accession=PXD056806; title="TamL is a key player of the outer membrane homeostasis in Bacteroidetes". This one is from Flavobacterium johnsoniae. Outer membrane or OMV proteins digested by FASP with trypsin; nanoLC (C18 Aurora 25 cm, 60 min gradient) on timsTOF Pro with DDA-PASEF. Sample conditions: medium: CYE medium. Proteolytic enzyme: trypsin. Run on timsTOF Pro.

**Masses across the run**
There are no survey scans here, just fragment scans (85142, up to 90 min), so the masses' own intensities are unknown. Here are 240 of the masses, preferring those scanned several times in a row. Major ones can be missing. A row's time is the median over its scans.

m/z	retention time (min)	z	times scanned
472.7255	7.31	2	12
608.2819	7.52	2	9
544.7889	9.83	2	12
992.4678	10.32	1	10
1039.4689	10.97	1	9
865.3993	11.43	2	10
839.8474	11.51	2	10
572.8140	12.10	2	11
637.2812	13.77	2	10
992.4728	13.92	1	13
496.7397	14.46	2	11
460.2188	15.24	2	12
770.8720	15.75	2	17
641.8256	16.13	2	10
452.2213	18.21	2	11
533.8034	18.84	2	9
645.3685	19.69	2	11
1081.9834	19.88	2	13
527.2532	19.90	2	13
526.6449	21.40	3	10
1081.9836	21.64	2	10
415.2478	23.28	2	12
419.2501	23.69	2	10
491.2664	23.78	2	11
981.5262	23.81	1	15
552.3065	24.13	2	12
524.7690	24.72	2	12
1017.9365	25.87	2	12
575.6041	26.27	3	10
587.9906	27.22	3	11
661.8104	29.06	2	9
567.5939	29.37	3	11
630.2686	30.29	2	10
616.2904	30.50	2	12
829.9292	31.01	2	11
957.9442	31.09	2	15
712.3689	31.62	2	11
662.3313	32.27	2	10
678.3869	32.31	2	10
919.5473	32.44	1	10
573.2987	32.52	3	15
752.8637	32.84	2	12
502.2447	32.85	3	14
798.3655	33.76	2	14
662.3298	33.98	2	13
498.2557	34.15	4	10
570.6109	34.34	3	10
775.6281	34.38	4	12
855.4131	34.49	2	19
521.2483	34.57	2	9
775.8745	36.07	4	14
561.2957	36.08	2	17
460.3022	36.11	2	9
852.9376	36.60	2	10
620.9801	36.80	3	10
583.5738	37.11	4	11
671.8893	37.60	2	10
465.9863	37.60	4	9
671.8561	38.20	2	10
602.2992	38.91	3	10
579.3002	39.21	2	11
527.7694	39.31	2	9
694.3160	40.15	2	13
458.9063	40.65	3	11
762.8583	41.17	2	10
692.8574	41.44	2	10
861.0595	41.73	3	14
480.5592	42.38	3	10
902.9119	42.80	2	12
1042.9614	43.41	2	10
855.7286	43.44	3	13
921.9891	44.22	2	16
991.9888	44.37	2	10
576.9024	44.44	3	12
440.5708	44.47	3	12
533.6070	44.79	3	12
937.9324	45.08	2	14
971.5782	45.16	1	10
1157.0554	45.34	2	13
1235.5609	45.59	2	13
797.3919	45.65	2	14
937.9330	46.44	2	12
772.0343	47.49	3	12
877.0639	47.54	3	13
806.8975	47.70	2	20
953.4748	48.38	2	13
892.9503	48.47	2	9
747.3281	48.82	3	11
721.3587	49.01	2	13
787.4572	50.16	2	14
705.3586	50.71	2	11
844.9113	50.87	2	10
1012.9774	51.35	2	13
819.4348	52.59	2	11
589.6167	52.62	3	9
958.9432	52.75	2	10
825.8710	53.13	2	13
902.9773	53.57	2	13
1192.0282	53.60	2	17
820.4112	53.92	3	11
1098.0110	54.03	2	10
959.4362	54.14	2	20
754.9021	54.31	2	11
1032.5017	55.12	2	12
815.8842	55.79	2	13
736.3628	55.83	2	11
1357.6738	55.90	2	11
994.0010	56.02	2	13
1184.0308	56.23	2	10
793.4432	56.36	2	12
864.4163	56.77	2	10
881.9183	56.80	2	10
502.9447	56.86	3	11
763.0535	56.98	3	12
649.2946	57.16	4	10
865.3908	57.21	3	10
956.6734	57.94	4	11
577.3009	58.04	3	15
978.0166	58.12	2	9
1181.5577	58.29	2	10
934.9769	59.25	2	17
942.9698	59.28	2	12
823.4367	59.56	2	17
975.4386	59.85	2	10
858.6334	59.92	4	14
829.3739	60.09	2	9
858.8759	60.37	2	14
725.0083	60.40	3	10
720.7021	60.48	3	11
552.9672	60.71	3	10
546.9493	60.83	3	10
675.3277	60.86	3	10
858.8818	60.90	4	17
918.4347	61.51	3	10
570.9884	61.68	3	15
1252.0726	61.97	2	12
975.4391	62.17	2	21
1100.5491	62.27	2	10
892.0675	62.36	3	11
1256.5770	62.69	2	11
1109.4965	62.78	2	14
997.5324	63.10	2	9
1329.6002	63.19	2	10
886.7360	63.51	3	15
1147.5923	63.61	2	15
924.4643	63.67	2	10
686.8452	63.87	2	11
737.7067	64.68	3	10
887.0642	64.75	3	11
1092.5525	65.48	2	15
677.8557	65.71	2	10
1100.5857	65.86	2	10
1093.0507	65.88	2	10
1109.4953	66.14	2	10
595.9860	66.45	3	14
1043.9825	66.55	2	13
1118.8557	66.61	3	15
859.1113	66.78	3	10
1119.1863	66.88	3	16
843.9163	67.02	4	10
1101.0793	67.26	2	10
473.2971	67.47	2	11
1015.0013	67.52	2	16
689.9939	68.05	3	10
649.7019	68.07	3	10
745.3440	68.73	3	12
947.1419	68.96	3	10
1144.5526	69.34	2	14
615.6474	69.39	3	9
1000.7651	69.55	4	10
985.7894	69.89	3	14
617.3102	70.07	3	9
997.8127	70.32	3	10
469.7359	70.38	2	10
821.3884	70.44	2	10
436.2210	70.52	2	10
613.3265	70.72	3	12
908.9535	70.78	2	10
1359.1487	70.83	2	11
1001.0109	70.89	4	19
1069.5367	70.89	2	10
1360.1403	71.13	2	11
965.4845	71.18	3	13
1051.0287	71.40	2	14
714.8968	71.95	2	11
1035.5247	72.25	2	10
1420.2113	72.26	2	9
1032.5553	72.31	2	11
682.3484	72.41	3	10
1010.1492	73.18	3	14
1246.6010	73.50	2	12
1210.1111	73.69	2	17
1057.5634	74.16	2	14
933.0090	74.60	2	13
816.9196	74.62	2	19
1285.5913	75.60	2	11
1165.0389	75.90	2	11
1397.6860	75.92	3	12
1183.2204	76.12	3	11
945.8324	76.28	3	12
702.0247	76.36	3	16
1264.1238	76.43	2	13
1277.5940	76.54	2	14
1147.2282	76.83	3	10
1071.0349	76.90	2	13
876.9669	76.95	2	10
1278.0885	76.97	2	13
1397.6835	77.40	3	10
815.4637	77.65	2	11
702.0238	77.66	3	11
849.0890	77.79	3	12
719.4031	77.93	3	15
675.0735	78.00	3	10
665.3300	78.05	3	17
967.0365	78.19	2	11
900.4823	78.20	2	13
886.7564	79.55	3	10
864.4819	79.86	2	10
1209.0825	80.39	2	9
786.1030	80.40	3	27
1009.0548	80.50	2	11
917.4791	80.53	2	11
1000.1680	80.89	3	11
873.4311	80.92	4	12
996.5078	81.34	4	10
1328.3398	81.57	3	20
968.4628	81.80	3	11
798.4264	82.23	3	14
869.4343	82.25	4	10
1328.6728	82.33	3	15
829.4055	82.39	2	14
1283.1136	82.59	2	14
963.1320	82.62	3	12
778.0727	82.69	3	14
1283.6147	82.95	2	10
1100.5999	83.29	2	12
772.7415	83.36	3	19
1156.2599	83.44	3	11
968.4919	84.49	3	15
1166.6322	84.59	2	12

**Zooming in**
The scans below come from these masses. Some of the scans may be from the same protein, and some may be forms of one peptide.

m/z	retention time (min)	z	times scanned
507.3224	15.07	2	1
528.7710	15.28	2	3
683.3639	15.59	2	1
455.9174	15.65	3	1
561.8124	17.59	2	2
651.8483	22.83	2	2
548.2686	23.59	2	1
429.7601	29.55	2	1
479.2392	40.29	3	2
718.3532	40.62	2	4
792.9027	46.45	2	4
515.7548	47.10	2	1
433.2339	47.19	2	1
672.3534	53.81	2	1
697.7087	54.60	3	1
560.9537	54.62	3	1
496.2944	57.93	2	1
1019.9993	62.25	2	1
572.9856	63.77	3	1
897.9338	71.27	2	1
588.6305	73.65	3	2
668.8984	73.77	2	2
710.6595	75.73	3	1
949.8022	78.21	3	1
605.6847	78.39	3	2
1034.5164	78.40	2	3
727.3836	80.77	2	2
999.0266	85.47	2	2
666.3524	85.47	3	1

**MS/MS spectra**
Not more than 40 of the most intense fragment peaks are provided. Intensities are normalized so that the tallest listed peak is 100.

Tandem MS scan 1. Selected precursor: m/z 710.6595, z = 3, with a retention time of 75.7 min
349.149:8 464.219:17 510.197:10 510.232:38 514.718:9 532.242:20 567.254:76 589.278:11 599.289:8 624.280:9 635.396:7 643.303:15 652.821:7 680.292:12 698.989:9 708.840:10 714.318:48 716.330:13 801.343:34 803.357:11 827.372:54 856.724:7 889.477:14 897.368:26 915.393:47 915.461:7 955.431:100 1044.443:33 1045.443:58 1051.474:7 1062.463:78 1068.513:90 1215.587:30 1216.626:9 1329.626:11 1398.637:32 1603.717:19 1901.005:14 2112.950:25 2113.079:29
Marked peaks:
510.232 y_4+
567.254 y_5+ +G
714.318 y_6+ +F
801.343 y_7+ +S
915.393 y_8+ +N
1062.463 y_9+ +F
510.197 b_5+
680.292 b_7+ +LG
827.372 b_8+ +F
955.431 b_9+ +Q
1068.513 b_10+ +I
1215.587 b_11+ +F
1329.626 b_12+ +N
708.840 b_13++ +S
349.149 y_6-NH3++
1044.443 y_9-H2O+
1045.443 y_9-NH3+
643.303 y_11-H2O++
1051.474 b_10-NH3+
599.289 b_11-H2O++
1398.637 b_13-H2O+
1603.717 b_15-NH3+
Ranked matches:
1. AADHDLGFQIFNSFGN[+0.9840]GYR, fairly high
Source protein: Candidate d-4,5 unsaturated beta-glycuronidase Glycoside hydrolase family 88 (Fjoh_2406, A5FH92)

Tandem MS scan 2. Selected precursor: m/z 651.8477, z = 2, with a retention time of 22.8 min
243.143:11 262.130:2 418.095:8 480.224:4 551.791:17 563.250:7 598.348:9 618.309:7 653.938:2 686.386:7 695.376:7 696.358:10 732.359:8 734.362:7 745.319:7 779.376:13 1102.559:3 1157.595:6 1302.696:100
Marked peaks:
618.309 y_5+
732.359 y_6+ +N
1102.559 y_9+ +LEK
551.791 y_9++
243.143 y_2-H2O+
1302.696 precursor+
Ranked matches:
1. SLLEKNDIENK, fairly high
Source protein: D-lactate dehydrogenase (SAMN05444388_11375, A0A1M5UAT3)

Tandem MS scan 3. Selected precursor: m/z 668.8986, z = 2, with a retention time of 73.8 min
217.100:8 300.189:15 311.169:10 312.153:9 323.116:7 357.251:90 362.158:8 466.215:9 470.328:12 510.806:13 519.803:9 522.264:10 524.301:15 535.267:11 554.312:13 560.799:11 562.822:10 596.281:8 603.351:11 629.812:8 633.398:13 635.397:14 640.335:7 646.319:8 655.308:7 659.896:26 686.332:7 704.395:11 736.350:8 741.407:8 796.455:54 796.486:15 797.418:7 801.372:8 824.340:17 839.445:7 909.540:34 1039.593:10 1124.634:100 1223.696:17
Marked peaks:
357.251 y_3+ +PIK
470.328 y_4+ +L
633.398 y_5+ +Y
796.455 y_6+ +Y
909.540 y_7+ +L
1124.634 y_9+ +SQ
562.822 y_9++
1223.696 y_10+ +V
300.189 b_3+ +LVS
704.395 b_6+ +QLY
554.312 y_9-NH3++
603.351 y_10-H2O++
524.301 b_5-NH3+
659.896 precursor-H2O++
Ranked matches:
1. LVSQLYYLPIK, high
Source protein: Tetraacyldisaccharide 4'-kinase (lpxK, A5FNE6)

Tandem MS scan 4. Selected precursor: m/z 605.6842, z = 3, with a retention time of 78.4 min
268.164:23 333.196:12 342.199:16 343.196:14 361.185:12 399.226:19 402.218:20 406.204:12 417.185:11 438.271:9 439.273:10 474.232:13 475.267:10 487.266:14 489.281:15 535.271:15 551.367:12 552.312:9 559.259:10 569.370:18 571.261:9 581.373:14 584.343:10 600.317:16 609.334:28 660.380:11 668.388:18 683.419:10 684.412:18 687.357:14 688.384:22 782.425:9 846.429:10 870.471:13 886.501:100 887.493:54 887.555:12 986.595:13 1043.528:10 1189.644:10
Marked peaks:
886.501 y_8+
1189.644 y_11+ +GFV
569.370 b_6+
683.419 b_8+ +GG
584.343 y_5-NH3+
438.271 b_5-H2O+
343.196 internal TAIG
361.185 internal GGFV
399.226 internal PTSI
Ranked matches:
1. AVITAIGGFVPTSILNNK, low
Source protein: Beta-ketoacyl-[acyl-carrier-protein] synthase III (fabH, A5FEX0), if the peptide is right

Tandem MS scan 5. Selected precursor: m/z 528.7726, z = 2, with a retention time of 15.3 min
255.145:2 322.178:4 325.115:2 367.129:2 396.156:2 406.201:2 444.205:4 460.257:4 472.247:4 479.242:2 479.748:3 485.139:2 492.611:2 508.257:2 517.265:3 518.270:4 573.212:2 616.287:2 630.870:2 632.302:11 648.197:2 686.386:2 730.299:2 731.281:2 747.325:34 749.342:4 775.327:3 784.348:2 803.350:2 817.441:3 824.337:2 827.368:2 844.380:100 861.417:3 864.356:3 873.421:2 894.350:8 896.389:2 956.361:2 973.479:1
Marked peaks:
460.257 y_4+
517.265 y_5+ +G
632.302 y_6+ +D
747.325 y_7+ +D
844.380 y_8+ +P
479.242 y_9++ +I
255.145 y_2-NH3+
730.299 y_7-NH3+
827.368 y_8-NH3+
573.212 internal PDDGTS
479.748 y_9++ M+1
Ranked matches:
1. VIPDDGTSPR, high
Source protein: Candidate d-4,5 unsaturated beta-glycuronidase Glycoside hydrolase family 88 (Fjoh_2406, A5FH92)

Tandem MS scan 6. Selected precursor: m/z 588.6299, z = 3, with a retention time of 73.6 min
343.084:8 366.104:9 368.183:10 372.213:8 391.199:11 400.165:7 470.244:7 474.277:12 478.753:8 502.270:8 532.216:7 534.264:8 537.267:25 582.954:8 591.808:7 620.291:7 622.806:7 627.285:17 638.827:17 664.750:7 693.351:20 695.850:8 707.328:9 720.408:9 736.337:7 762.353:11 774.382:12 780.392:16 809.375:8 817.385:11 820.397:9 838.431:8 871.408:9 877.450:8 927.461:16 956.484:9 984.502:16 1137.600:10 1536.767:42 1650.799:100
Marked peaks:
537.267 y_4+
693.351 y_6+ +GV
780.392 y_7+ +S
927.461 y_8+ +F
1137.600 y_10+ +PL
1536.767 y_13+ +FDH
1650.799 y_14+ +N
627.285 b_5+
984.502 b_8+ +PLF
809.375 b_14++
817.385 y_14-NH3++
707.328 b_6-NH3+
820.397 b_7-NH3+
582.954 precursor-NH3+++
391.199 internal FSGV
400.165 internal FDH
502.270 internal PLFSG
Ranked matches:
1. INFDHPLFSGVFENK, high
Source protein: Conserved hypothetical membrane protein (Fjoh_2450, A5FH48)

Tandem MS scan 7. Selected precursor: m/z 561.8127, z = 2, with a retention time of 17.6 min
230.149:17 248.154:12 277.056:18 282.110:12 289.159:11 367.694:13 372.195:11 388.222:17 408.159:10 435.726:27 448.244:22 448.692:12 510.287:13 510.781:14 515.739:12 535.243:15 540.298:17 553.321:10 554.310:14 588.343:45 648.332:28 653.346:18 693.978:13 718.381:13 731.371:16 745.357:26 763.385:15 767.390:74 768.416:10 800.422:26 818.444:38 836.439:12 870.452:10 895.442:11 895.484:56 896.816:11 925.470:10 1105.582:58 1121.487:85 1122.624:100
Marked peaks:
653.346 y_5+
767.390 y_6+ +N
895.484 y_7+ +K
448.244 y_7++
230.149 y_2-H2O+
745.357 b_6-NH3+
Ranked matches:
1. NLKNEYLTK, fairly high
Source protein: Candidate d-4,5 unsaturated beta-glycuronidase Glycoside hydrolase family 88 (Fjoh_2406, A5FH92)

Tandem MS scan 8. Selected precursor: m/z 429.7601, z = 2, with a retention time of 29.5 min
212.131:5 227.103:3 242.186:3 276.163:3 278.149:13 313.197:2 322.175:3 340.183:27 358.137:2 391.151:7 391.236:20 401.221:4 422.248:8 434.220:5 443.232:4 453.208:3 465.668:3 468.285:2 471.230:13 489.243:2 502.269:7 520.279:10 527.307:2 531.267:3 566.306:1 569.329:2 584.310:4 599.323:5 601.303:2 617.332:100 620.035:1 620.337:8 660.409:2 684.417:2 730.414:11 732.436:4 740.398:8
Marked peaks:
278.149 y_2+ +MK
391.236 y_3+ +L
520.279 y_4+ +E
617.332 y_5+ +P
730.414 y_6+ +I
242.186 b_2+ +KI
468.285 b_4+ +PE
502.269 y_4-H2O+
599.323 y_5-H2O+
227.103 internal PE
322.175 internal IPE-H2O
340.183 internal IPE
471.230 internal PELM
Ranked matches:
1. KIPELMK, high
Source protein: Sec-independent protein translocase protein TatA (tatA, A5FL65)

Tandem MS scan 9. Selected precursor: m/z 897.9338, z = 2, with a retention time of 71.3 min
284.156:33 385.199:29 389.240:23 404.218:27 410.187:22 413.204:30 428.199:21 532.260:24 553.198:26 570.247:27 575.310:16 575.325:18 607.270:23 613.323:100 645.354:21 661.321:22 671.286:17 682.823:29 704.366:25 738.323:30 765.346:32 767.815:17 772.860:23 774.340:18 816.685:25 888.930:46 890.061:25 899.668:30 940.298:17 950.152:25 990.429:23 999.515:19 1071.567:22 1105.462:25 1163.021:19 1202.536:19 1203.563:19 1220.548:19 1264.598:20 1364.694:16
Marked peaks:
389.240 y_3+ +IEK
575.325 y_4+ +W
704.366 y_5+ +E
682.823 y_11++
532.260 b_5+
1220.548 b_11+
284.156 b_3-H2O+
413.204 b_4-H2O+
613.323 b_6-H2O+
1202.536 b_11-H2O+
888.930 precursor-H2O++
Ranked matches:
1. TISETVETTEEWIEK, fairly high
Source protein: Beta-ketoacyl-[acyl-carrier-protein] synthase III (fabH, A5FEX0)

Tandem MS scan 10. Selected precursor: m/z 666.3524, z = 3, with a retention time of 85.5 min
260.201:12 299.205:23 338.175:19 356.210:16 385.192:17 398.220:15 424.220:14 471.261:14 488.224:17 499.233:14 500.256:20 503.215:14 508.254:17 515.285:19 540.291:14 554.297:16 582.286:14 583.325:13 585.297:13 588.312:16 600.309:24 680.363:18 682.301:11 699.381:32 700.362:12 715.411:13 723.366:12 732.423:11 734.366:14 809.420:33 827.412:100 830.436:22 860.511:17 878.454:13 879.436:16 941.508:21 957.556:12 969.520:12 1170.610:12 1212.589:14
Marked peaks:
585.297 y_5+
827.412 y_7+ +EL
941.508 y_19++
600.309 b_7+
699.381 b_8+ +V
680.363 y_6-H2O+
809.420 y_7-H2O+
554.297 y_10-NH3++
582.286 b_7-H2O+
Ranked matches:
1. DASAAAIVSSALLELSSYTK, fairly high
Source protein: Candidate d-4,5 unsaturated beta-glycuronidase Glycoside hydrolase family 88 (Fjoh_2406, A5FH92)

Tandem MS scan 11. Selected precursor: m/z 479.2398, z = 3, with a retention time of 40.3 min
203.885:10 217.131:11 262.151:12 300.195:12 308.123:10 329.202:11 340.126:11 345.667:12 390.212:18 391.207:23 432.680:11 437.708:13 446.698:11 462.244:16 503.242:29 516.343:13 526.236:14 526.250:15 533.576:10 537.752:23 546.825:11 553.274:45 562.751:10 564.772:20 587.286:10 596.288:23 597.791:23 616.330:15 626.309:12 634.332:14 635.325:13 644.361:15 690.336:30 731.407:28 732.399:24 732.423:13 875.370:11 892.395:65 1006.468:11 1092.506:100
Marked peaks:
262.151 y_2+ +SR
390.212 y_3+ +Q
553.274 y_4+ +Y
690.336 y_5+ +H
345.667 y_5++
892.395 y_7+ +SD
446.698 y_7++
503.242 y_8++ +L
1092.506 y_9+ +S
596.288 y_10++ +V
875.370 y_7-NH3+
537.752 y_9-H2O++
587.286 y_10-H2O++
300.195 internal IVS
340.126 internal SDH
Ranked matches:
1. MIVSLSDHYQSR, high
Source protein: Candidate d-4,5 unsaturated beta-glycuronidase Glycoside hydrolase family 88 (Fjoh_2406, A5FH92)

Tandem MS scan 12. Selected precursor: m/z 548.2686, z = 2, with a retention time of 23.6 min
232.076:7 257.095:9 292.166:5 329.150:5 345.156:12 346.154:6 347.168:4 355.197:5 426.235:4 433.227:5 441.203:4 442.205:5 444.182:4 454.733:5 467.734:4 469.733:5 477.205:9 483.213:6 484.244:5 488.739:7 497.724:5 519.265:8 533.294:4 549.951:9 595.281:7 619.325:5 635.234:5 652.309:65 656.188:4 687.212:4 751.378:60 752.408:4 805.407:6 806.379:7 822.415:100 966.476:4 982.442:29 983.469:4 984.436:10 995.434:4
Marked peaks:
595.281 y_5+
652.309 y_6+ +G
751.378 y_7+ +V
822.415 y_8+ +A
982.442 y_9+ +C[+57.0215]
345.156 b_3+ +IC[+57.0215]A
477.205 y_4-NH3+
483.213 y_9-NH3++
232.076 internal C[+57.0215]A
Ranked matches:
1. IC[+57.0215]AVGTTSMR, high
Source protein: S-adenosylmethionine:tRNA ribosyltransferase-isomerase (queA, A5FMM5)

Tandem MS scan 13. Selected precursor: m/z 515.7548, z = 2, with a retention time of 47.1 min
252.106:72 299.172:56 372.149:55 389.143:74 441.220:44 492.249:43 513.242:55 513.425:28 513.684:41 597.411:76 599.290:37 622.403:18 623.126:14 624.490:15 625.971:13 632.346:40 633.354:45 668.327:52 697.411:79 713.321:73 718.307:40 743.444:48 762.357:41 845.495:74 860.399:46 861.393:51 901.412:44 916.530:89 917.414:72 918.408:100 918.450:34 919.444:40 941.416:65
Marked peaks:
441.220 y_3+ +YMK
599.290 y_5+ +AS
713.321 y_6+ +N
860.399 y_7+ +F
917.414 y_8+ +G
Ranked matches:
1. IGFNASYMK, high
Source protein: TonB-dependent siderophore receptor (Fjoh_3331, A5FEM7)

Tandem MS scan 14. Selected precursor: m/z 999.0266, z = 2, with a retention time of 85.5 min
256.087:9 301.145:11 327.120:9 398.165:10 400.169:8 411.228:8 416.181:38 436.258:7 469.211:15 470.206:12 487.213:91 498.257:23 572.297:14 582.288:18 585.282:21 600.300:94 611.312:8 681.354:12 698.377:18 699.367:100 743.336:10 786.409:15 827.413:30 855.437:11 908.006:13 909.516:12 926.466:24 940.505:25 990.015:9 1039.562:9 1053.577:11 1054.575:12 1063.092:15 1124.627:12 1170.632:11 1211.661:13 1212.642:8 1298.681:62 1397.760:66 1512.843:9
Same neutral mass as scan 10, in a different charge state and at about the same time. Recurring here: that scan's b_7+, b_8+ and y_7+.
Marked peaks:
411.228 y_3+ +YTK
498.257 y_4+ +S
585.282 y_5+ +S
698.377 y_6+ +L
827.413 y_7+ +E
940.505 y_8+ +L
1053.577 y_9+ +L
1124.627 y_10+ +A
1211.661 y_11+ +S
1298.681 y_12+ +S
1397.760 y_13+ +V
416.181 b_5+
487.213 b_6+ +A
600.300 b_7+ +I
699.367 b_8+ +V
786.409 b_9+ +S
1170.632 b_13+
398.165 b_5-H2O+
469.211 b_6-H2O+
582.288 b_7-H2O+
681.354 b_8-H2O+
855.437 b_10-H2O+
926.466 b_11-H2O+
1039.562 b_12-H2O+
990.015 precursor-H2O++
1054.575 y_9+ M+1
Ranked matches:
1. DASAAAIVSSALLELSSYTK, high
Source protein: Candidate d-4,5 unsaturated beta-glycuronidase Glycoside hydrolase family 88 (Fjoh_2406, A5FH92)

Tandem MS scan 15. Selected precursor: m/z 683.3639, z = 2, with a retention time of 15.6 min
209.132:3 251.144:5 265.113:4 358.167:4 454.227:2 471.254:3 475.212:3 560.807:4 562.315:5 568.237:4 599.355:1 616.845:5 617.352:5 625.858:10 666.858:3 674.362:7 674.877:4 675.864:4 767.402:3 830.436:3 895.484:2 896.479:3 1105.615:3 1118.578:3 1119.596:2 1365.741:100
Marked peaks:
767.402 y_6+
895.484 y_7+ +K
625.858 y_10++ +KNL
358.167 b_3+ +DKN
471.254 b_4+ +L
599.355 b_5+ +K
1118.578 b_9+
616.845 y_10-H2O++
617.352 y_10-NH3++
454.227 b_4-NH3+
674.362 precursor-H2O++
Ranked matches:
1. DKNLKNEYLTK, fairly high
Source protein: Candidate d-4,5 unsaturated beta-glycuronidase Glycoside hydrolase family 88 (Fjoh_2406, A5FH92)

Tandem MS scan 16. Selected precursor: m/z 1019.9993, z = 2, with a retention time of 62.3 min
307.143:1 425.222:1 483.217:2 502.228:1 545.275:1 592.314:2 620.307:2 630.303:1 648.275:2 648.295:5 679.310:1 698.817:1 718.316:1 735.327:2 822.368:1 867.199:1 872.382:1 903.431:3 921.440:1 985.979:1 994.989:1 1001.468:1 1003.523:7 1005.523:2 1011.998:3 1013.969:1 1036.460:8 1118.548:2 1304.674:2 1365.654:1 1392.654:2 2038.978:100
Marked peaks:
592.314 y_5+
1003.523 y_10+
1118.548 y_11+ +D
1304.674 y_13+ +SV
648.295 b_7+
735.327 b_8+ +S
822.368 b_9+ +S
921.440 b_10+ +V
1036.460 b_11+ +D
483.217 b_6-H2O+
903.431 b_10-H2O+
620.307 a_7+
2038.978 precursor+
Ranked matches:
1. GPSSATFSSVDPGGSINMVTK, fairly high
Source protein: TonB-dependent siderophore receptor (Fjoh_3331, A5FEM7)

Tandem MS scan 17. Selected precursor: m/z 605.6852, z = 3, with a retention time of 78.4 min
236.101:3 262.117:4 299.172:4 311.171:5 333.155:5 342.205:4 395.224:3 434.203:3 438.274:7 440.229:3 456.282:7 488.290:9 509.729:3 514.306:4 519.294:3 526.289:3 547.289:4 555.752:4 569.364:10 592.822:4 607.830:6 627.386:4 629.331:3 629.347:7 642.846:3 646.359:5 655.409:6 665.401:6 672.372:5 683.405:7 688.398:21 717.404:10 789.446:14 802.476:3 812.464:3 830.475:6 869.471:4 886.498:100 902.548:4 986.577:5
Marked peaks:
488.290 y_4+
688.398 y_6+ +SI
789.446 y_7+ +T
395.224 y_7++
886.498 y_8+ +P
456.282 b_5+
569.364 b_6+ +I
683.405 b_8+ +GG
830.475 b_9+ +F
869.471 y_8-NH3+
438.274 b_5-H2O+
665.401 b_8-H2O+
812.464 b_9-H2O+
655.409 a_8+
802.476 a_9+
262.117 internal GGF
299.172 internal AIGG
Ranked matches:
1. AVITAIGGFVPTSILNNK, fairly high
Source protein: Beta-ketoacyl-[acyl-carrier-protein] synthase III (fabH, A5FEX0)

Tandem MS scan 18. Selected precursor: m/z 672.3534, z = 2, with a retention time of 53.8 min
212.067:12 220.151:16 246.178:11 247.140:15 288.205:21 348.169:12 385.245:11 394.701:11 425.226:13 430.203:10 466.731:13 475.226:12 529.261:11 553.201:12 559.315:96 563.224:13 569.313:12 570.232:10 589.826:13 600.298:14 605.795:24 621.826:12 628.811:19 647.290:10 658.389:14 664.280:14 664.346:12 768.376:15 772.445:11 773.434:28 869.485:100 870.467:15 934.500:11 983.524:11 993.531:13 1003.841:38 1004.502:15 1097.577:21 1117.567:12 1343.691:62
Marked peaks:
288.205 y_2+ +LR
559.315 y_5+ +GVD
658.389 y_6+ +V
772.445 y_7+ +N
869.485 y_8+ +P
983.524 y_9+ +N
1097.577 y_10+ +N
247.140 b_2+ +VF
475.226 b_4+ +NN
768.376 b_7-NH3+
Ranked matches:
1. VFNNPNVGVDLR, high
Source protein: TonB-dependent receptor (Fjoh_0763, A5FLX2)

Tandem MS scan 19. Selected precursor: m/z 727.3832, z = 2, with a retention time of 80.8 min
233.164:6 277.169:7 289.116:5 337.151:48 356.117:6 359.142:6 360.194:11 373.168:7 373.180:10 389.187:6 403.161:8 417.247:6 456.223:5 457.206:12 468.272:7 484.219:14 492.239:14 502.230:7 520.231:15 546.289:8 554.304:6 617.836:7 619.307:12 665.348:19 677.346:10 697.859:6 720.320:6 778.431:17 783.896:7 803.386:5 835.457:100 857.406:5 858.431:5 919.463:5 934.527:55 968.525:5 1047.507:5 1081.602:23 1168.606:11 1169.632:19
Marked peaks:
665.348 y_5+
778.431 y_6+ +L
835.457 y_7+ +G
934.527 y_8+ +V
1081.602 y_9+ +F
1168.606 y_10+ +S
373.168 b_4+
520.231 b_5+ +F
619.307 b_6+ +V
1047.507 b_10+
502.230 b_5-H2O+
417.247 internal FVGL
Ranked matches:
1. EGVSFVGLEEIFK, high
Source protein: D-lactate dehydrogenase (SAMN05444388_11375, A0A1M5UAT3)

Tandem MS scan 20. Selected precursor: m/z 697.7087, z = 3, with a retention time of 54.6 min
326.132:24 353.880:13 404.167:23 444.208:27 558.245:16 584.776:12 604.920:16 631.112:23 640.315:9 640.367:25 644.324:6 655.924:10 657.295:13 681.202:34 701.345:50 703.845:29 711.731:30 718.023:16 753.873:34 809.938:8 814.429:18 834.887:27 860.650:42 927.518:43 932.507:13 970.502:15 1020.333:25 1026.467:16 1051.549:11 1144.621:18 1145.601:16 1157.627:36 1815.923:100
Marked peaks:
701.345 y_6+
814.429 y_7+ +I
927.518 y_8+ +I
444.208 b_4+
326.132 b_3-NH3+
Ranked matches:
1. NIDTGKKPYFIIPEAEQK, fairly high
Source protein: Conserved hypothetical membrane protein (Fjoh_2450, A5FH48)

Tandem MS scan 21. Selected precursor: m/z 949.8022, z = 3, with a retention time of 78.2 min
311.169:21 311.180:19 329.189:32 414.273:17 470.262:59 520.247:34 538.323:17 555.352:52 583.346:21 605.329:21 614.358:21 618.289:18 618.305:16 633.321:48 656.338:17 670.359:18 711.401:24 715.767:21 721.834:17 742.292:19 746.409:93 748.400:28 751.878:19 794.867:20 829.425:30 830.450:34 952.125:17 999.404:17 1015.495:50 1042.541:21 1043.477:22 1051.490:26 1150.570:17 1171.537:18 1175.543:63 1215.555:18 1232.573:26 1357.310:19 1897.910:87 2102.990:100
Marked peaks:
614.358 y_6+
1015.495 y_10+
1175.543 y_11+ +C[+57.0215]
1232.573 y_12+ +G
794.867 y_15++ +WGI
1051.490 y_20++
470.262 b_5+
583.346 b_6+ +L
746.409 b_7+ +Y
1215.555 y_12-NH3+
555.352 a_6+
Ranked matches:
1. EGGIILYPTDTVWGIGC[+57.0215]DATNPEAVAK, fairly high
Source protein: L-threonylcarbamoyladenylate synthase (SAMN05444388_105257, A0A1M5P792)

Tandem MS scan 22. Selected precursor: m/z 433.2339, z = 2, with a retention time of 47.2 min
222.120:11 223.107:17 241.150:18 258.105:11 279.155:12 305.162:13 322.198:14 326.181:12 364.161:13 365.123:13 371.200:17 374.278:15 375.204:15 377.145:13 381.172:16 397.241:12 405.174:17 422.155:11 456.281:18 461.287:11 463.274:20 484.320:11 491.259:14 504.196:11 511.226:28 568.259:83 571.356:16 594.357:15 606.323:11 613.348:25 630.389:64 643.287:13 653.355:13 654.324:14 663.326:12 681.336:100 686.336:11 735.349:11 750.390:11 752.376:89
Marked peaks:
364.161 y_3+ +GC[+57.0215]K
511.226 y_4+ +F
568.259 y_5+ +G
681.336 y_6+ +L
752.376 y_7+ +A
735.349 y_7-NH3+
365.123 internal FGC[+57.0215]
375.204 internal LGFG
Ranked matches:
1. IALGFGC[+57.0215]K, high
Source protein: D-lactate dehydrogenase (SAMN05444388_11375, A0A1M5UAT3)

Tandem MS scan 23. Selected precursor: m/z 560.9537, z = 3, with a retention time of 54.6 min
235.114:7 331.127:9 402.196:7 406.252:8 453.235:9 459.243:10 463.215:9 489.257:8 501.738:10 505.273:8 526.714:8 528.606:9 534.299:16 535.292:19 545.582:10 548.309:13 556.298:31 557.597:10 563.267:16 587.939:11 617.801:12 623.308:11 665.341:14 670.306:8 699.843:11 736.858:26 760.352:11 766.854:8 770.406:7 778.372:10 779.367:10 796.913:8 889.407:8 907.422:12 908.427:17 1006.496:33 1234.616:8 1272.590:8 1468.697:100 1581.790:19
Marked peaks:
406.252 y_3+ +MKK
535.292 y_4+ +E
778.372 y_6+ +NE
907.422 y_7+ +E
1006.496 y_8+ +V
1234.616 y_10+ +DI
617.801 y_10++
1468.697 y_12+ +AY
1581.790 y_13+ +L
760.352 y_6-H2O+
889.407 y_7-H2O+
Ranked matches:
1. VLAYDIVENEEMKK, high
Source protein: D-lactate dehydrogenase (SAMN05444388_11375, A0A1M5UAT3)

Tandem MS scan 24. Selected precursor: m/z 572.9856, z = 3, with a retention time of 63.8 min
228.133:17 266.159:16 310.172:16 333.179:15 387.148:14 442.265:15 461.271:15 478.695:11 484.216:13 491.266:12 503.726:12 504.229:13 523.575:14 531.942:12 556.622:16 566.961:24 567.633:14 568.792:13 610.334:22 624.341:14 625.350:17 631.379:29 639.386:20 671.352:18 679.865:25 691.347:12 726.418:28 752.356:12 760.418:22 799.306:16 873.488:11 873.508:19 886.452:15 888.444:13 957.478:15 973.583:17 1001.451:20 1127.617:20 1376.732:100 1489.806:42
Marked peaks:
333.179 y_3+ +EGK
461.271 y_4+ +K
631.379 y_6+ +GL
760.418 y_7+ +E
873.508 y_8+ +I
624.341 y_12++
1376.732 y_13+ +E
1489.806 y_14+ +I
228.133 b_3+ +GGL
679.865 y_13-H2O++
Ranked matches:
1. GGLIETSSVIEGLKEGK, high
Source protein: D-lactate dehydrogenase (SAMN05444388_11375, A0A1M5UAT3)

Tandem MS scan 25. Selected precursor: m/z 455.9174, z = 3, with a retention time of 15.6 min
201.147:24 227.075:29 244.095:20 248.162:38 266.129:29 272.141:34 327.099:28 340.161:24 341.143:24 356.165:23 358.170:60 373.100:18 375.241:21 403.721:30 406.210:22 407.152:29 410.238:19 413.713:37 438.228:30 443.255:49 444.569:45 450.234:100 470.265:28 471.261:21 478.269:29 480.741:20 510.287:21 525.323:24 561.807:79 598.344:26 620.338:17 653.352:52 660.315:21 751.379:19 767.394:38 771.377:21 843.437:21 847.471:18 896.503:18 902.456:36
Same neutral mass as scan 15, at another charge and at about the same time. Recurring here: that scan's b_3+, b_4+ and y_6+.
Marked peaks:
248.162 y_2+ +TK
653.352 y_5+ +EYL
767.394 y_6+ +N
561.807 y_9++ +NLK
358.170 b_3+ +DKN
471.261 b_4+ +L
340.161 b_3-H2O+
341.143 b_3-NH3+
450.234 precursor-NH3+++
Ranked matches:
1. DKNLKNEYLTK, high
Source protein: Candidate d-4,5 unsaturated beta-glycuronidase Glycoside hydrolase family 88 (Fjoh_2406, A5FH92)

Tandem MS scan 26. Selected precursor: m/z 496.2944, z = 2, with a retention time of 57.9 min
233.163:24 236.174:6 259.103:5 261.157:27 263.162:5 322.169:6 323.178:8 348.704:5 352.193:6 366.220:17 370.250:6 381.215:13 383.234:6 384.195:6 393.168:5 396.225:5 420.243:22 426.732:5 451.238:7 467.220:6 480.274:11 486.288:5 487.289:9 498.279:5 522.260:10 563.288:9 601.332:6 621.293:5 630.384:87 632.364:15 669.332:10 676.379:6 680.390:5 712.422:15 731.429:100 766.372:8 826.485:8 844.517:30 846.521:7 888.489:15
Marked peaks:
420.243 y_4+
630.384 y_6+ +PL
731.429 y_7+ +T
366.220 y_7++
844.517 y_8+ +L
261.157 b_2+ +FL
233.163 a_2+
487.289 precursor-H2O++
Ranked matches:
1. FLTPLSVSK, medium
Source protein: Candidate d-4,5 unsaturated beta-glycuronidase Glycoside hydrolase family 88 (Fjoh_2406, A5FH92), if the peptide is right

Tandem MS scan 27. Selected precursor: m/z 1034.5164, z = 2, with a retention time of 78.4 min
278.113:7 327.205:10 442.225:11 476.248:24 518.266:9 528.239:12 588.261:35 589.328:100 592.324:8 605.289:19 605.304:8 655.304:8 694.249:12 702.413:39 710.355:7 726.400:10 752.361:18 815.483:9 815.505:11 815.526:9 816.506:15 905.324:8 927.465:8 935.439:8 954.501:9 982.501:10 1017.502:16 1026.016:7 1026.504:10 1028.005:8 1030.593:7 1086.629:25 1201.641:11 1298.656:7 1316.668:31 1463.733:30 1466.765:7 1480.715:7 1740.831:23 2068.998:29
Marked peaks:
476.248 y_4+
589.328 y_5+ +L
702.413 y_6+ +I
815.505 y_7+ +L
1201.641 y_11+
1316.668 y_12+ +D
1463.733 y_13+ +F
1740.831 y_15+ +NY
927.465 y_16++ +I
442.225 b_4+
605.289 b_5+ +Y
752.361 b_6+ +F
592.324 y_11-H2O++
1298.656 y_12-H2O+
588.261 b_5-NH3+
278.113 internal NY
Ranked matches:
1. DVINYFDDGDVLILNNTK, high
Source protein: S-adenosylmethionine:tRNA ribosyltransferase-isomerase (queA, A5FMM5)

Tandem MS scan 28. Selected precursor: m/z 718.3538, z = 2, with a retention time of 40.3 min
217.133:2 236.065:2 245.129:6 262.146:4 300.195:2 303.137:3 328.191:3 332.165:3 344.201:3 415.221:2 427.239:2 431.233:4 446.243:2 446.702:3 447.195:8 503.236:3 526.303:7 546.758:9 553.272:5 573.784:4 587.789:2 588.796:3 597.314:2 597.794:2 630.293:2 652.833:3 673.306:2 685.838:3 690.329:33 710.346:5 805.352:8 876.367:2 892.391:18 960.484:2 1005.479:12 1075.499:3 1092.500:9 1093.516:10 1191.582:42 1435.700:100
The same neutral mass as scan 11, in a different charge state and at about the same time. Shared peaks include scan 11's y_4+, y_5+, y_7+, y_7++, y_8++ and y_9+.
Marked peaks:
553.272 y_4+
690.329 y_5+ +H
805.352 y_6+ +D
892.391 y_7+ +S
446.702 y_7++
1005.479 y_8+ +L
503.236 y_8++
1092.500 y_9+ +S
546.758 y_9++
1191.582 y_10+ +V
652.833 y_11++ +I
245.129 b_2+ +MI
344.201 b_3+ +V
431.233 b_4+ +S
587.789 b_10++
673.306 y_5-NH3+
1075.499 y_9-NH3+
526.303 b_5-H2O+
217.133 a_2+
1435.700 precursor+
300.195 internal IVS
Ranked matches:
1. MIVSLSDHYQSR, high
Source protein: Candidate d-4,5 unsaturated beta-glycuronidase Glycoside hydrolase family 88 (Fjoh_2406, A5FH92)

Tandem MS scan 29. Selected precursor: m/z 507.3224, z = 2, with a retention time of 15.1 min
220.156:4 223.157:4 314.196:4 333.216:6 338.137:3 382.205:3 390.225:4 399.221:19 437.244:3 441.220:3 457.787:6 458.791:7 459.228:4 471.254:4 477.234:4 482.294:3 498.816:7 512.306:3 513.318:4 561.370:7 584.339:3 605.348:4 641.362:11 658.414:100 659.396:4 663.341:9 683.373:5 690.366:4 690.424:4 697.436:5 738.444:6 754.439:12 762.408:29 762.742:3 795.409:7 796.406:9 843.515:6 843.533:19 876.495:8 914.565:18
Marked peaks:
561.370 y_5+
658.414 y_6+ +P
843.533 y_8+ +GK
914.565 y_9+ +A
457.787 y_9++
641.362 b_7+
754.439 b_8+ +I
498.816 precursor-NH3++
399.221 internal PSTI
512.306 internal PSTII
Ranked matches:
1. VAGKPSTIIK, high
Source protein: L-threonylcarbamoyladenylate synthase (SAMN05444388_105257, A0A1M5P792)

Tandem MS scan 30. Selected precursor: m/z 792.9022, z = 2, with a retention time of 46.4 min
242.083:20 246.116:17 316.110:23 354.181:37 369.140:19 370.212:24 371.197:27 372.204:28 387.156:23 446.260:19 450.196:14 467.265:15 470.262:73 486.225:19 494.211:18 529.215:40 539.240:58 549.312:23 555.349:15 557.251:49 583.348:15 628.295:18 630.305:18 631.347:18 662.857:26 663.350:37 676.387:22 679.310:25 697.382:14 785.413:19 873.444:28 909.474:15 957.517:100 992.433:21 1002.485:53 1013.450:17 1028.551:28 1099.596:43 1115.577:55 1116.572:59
Marked peaks:
631.347 y_5+
957.517 y_9+
1028.551 y_10+ +A
1099.596 y_11+ +A
316.110 b_3+ +EEG
387.156 b_4+ +A
486.225 b_5+ +V
557.251 b_6+ +A
628.295 b_7+ +A
470.262 y_9-H2O++
369.140 b_4-H2O+
539.240 b_6-H2O+
Ranked matches:
1. EEGAVAAPTAGLHFSK, fairly high
Source protein: S-adenosylmethionine:tRNA ribosyltransferase-isomerase (queA, A5FMM5)
Another precursor seems to contribute: EIQVIENNQALADK, charge 2, m/z 792.91; its peaks: y_4+ 446.260, b_5+ 583.348, y_8+ 873.444, y_9+ 1002.485, y_10+ 1115.577

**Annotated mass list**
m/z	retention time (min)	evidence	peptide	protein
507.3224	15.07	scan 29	VAGKPSTIIK	L-threonylcarbamoyladenylate synthase (A0A1M5P792)
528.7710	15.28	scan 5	VIPDDGTSPR	Candidate d-4,5 unsaturated beta-glycuronidase Glycoside hydrolase family 88 (A5FH92)
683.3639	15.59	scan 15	DKNLKNEYLTK	Candidate d-4,5 unsaturated beta-glycuronidase Glycoside hydrolase family 88 (A5FH92)
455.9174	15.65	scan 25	DKNLKNEYLTK	Candidate d-4,5 unsaturated beta-glycuronidase Glycoside hydrolase family 88 (A5FH92)
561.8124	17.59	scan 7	NLKNEYLTK	Candidate d-4,5 unsaturated beta-glycuronidase Glycoside hydrolase family 88 (A5FH92)
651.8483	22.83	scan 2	SLLEKNDIENK	D-lactate dehydrogenase (A0A1M5UAT3)
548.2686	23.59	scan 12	IC[+57.0215]AVGTTSMR	queA
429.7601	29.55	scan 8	KIPELMK	tatA
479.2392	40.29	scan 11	MIVSLSDHYQSR	Candidate d-4,5 unsaturated beta-glycuronidase Glycoside hydrolase family 88 (A5FH92)
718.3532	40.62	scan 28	MIVSLSDHYQSR	Candidate d-4,5 unsaturated beta-glycuronidase Glycoside hydrolase family 88 (A5FH92)
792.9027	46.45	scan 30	EEGAVAAPTAGLHFSK	queA
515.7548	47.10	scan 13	IGFNASYMK	TonB-dependent siderophore receptor (A5FEM7)
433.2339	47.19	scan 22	IALGFGC[+57.0215]K	D-lactate dehydrogenase (A0A1M5UAT3)
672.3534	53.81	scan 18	VFNNPNVGVDLR	TonB-dependent receptor (A5FLX2)
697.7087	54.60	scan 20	NIDTGKKPYFIIPEAEQK	Conserved hypothetical membrane protein (A5FH48)
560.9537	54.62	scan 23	VLAYDIVENEEMKK	D-lactate dehydrogenase (A0A1M5UAT3)
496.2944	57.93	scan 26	FLTPLSVSK (uncertain)	Candidate d-4,5 unsaturated beta-glycuronidase Glycoside hydrolase family 88 (A5FH92), if the peptide is right
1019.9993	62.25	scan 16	GPSSATFSSVDPGGSINMVTK	TonB-dependent siderophore receptor (A5FEM7)
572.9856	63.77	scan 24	GGLIETSSVIEGLKEGK	D-lactate dehydrogenase (A0A1M5UAT3)
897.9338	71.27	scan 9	TISETVETTEEWIEK	fabH
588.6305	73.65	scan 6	INFDHPLFSGVFENK	Conserved hypothetical membrane protein (A5FH48)
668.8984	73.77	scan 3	LVSQLYYLPIK	lpxK
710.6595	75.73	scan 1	AADHDLGFQIFNSFGN[+0.9840]GYR	Candidate d-4,5 unsaturated beta-glycuronidase Glycoside hydrolase family 88 (A5FH92)
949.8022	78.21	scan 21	EGGIILYPTDTVWGIGC[+57.0215]DATNPEAVAK	L-threonylcarbamoyladenylate synthase (A0A1M5P792)
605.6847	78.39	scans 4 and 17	AVITAIGGFVPTSILNNK	fabH
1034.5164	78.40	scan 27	DVINYFDDGDVLILNNTK	queA
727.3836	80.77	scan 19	EGVSFVGLEEIFK	D-lactate dehydrogenase (A0A1M5UAT3)
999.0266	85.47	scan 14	DASAAAIVSSALLELSSYTK	Candidate d-4,5 unsaturated beta-glycuronidase Glycoside hydrolase family 88 (A5FH92)
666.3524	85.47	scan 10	DASAAAIVSSALLELSSYTK	Candidate d-4,5 unsaturated beta-glycuronidase Glycoside hydrolase family 88 (A5FH92)

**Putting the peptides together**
- Scans 1, 5, 7, 10, 11, 14, 15, 25 and 28: 6 peptides of Candidate d-4,5 unsaturated beta-glycuronidase Glycoside hydrolase family 88 (Fjoh_2406, A5FH92). These scans cover residues 46-55, 112-130, 305-335 and 339-350 of its 392 residues. Scan 26 may belong here too.
- Scans 2, 19, 22, 23 and 24: 5 peptides of D-lactate dehydrogenase (SAMN05444388_11375, A0A1M5UAT3). These scans cover residues 163-197, 236-252 and 318-328 of its 333 residues.
- Scans 6 and 20: 2 peptides of Conserved hypothetical membrane protein (Fjoh_2450, A5FH48). These scans cover residues 192-209 and 412-426 of its 640 residues.
- Scans 9 and 17: 2 peptides of Beta-ketoacyl-[acyl-carrier-protein] synthase III (fabH, A5FEX0). These scans cover residues 3-35 of its 348 residues. Scan 4 may belong here too.
- Scans 12, 27 and 30: 3 peptides of S-adenosylmethionine:tRNA ribosyltransferase-isomerase (queA, A5FMM5). These scans cover residues 45-62, 179-194 and 257-266 of its 349 residues.
- Scans 13 and 16: 2 peptides of TonB-dependent siderophore receptor (Fjoh_3331, A5FEM7). These scans cover residues 154-174 and 313-321 of its 766 residues.
- Scans 21 and 29: 2 peptides of L-threonylcarbamoyladenylate synthase (SAMN05444388_105257, A0A1M5P792). These scans cover residues 17-43 and 168-177 of its 189 residues.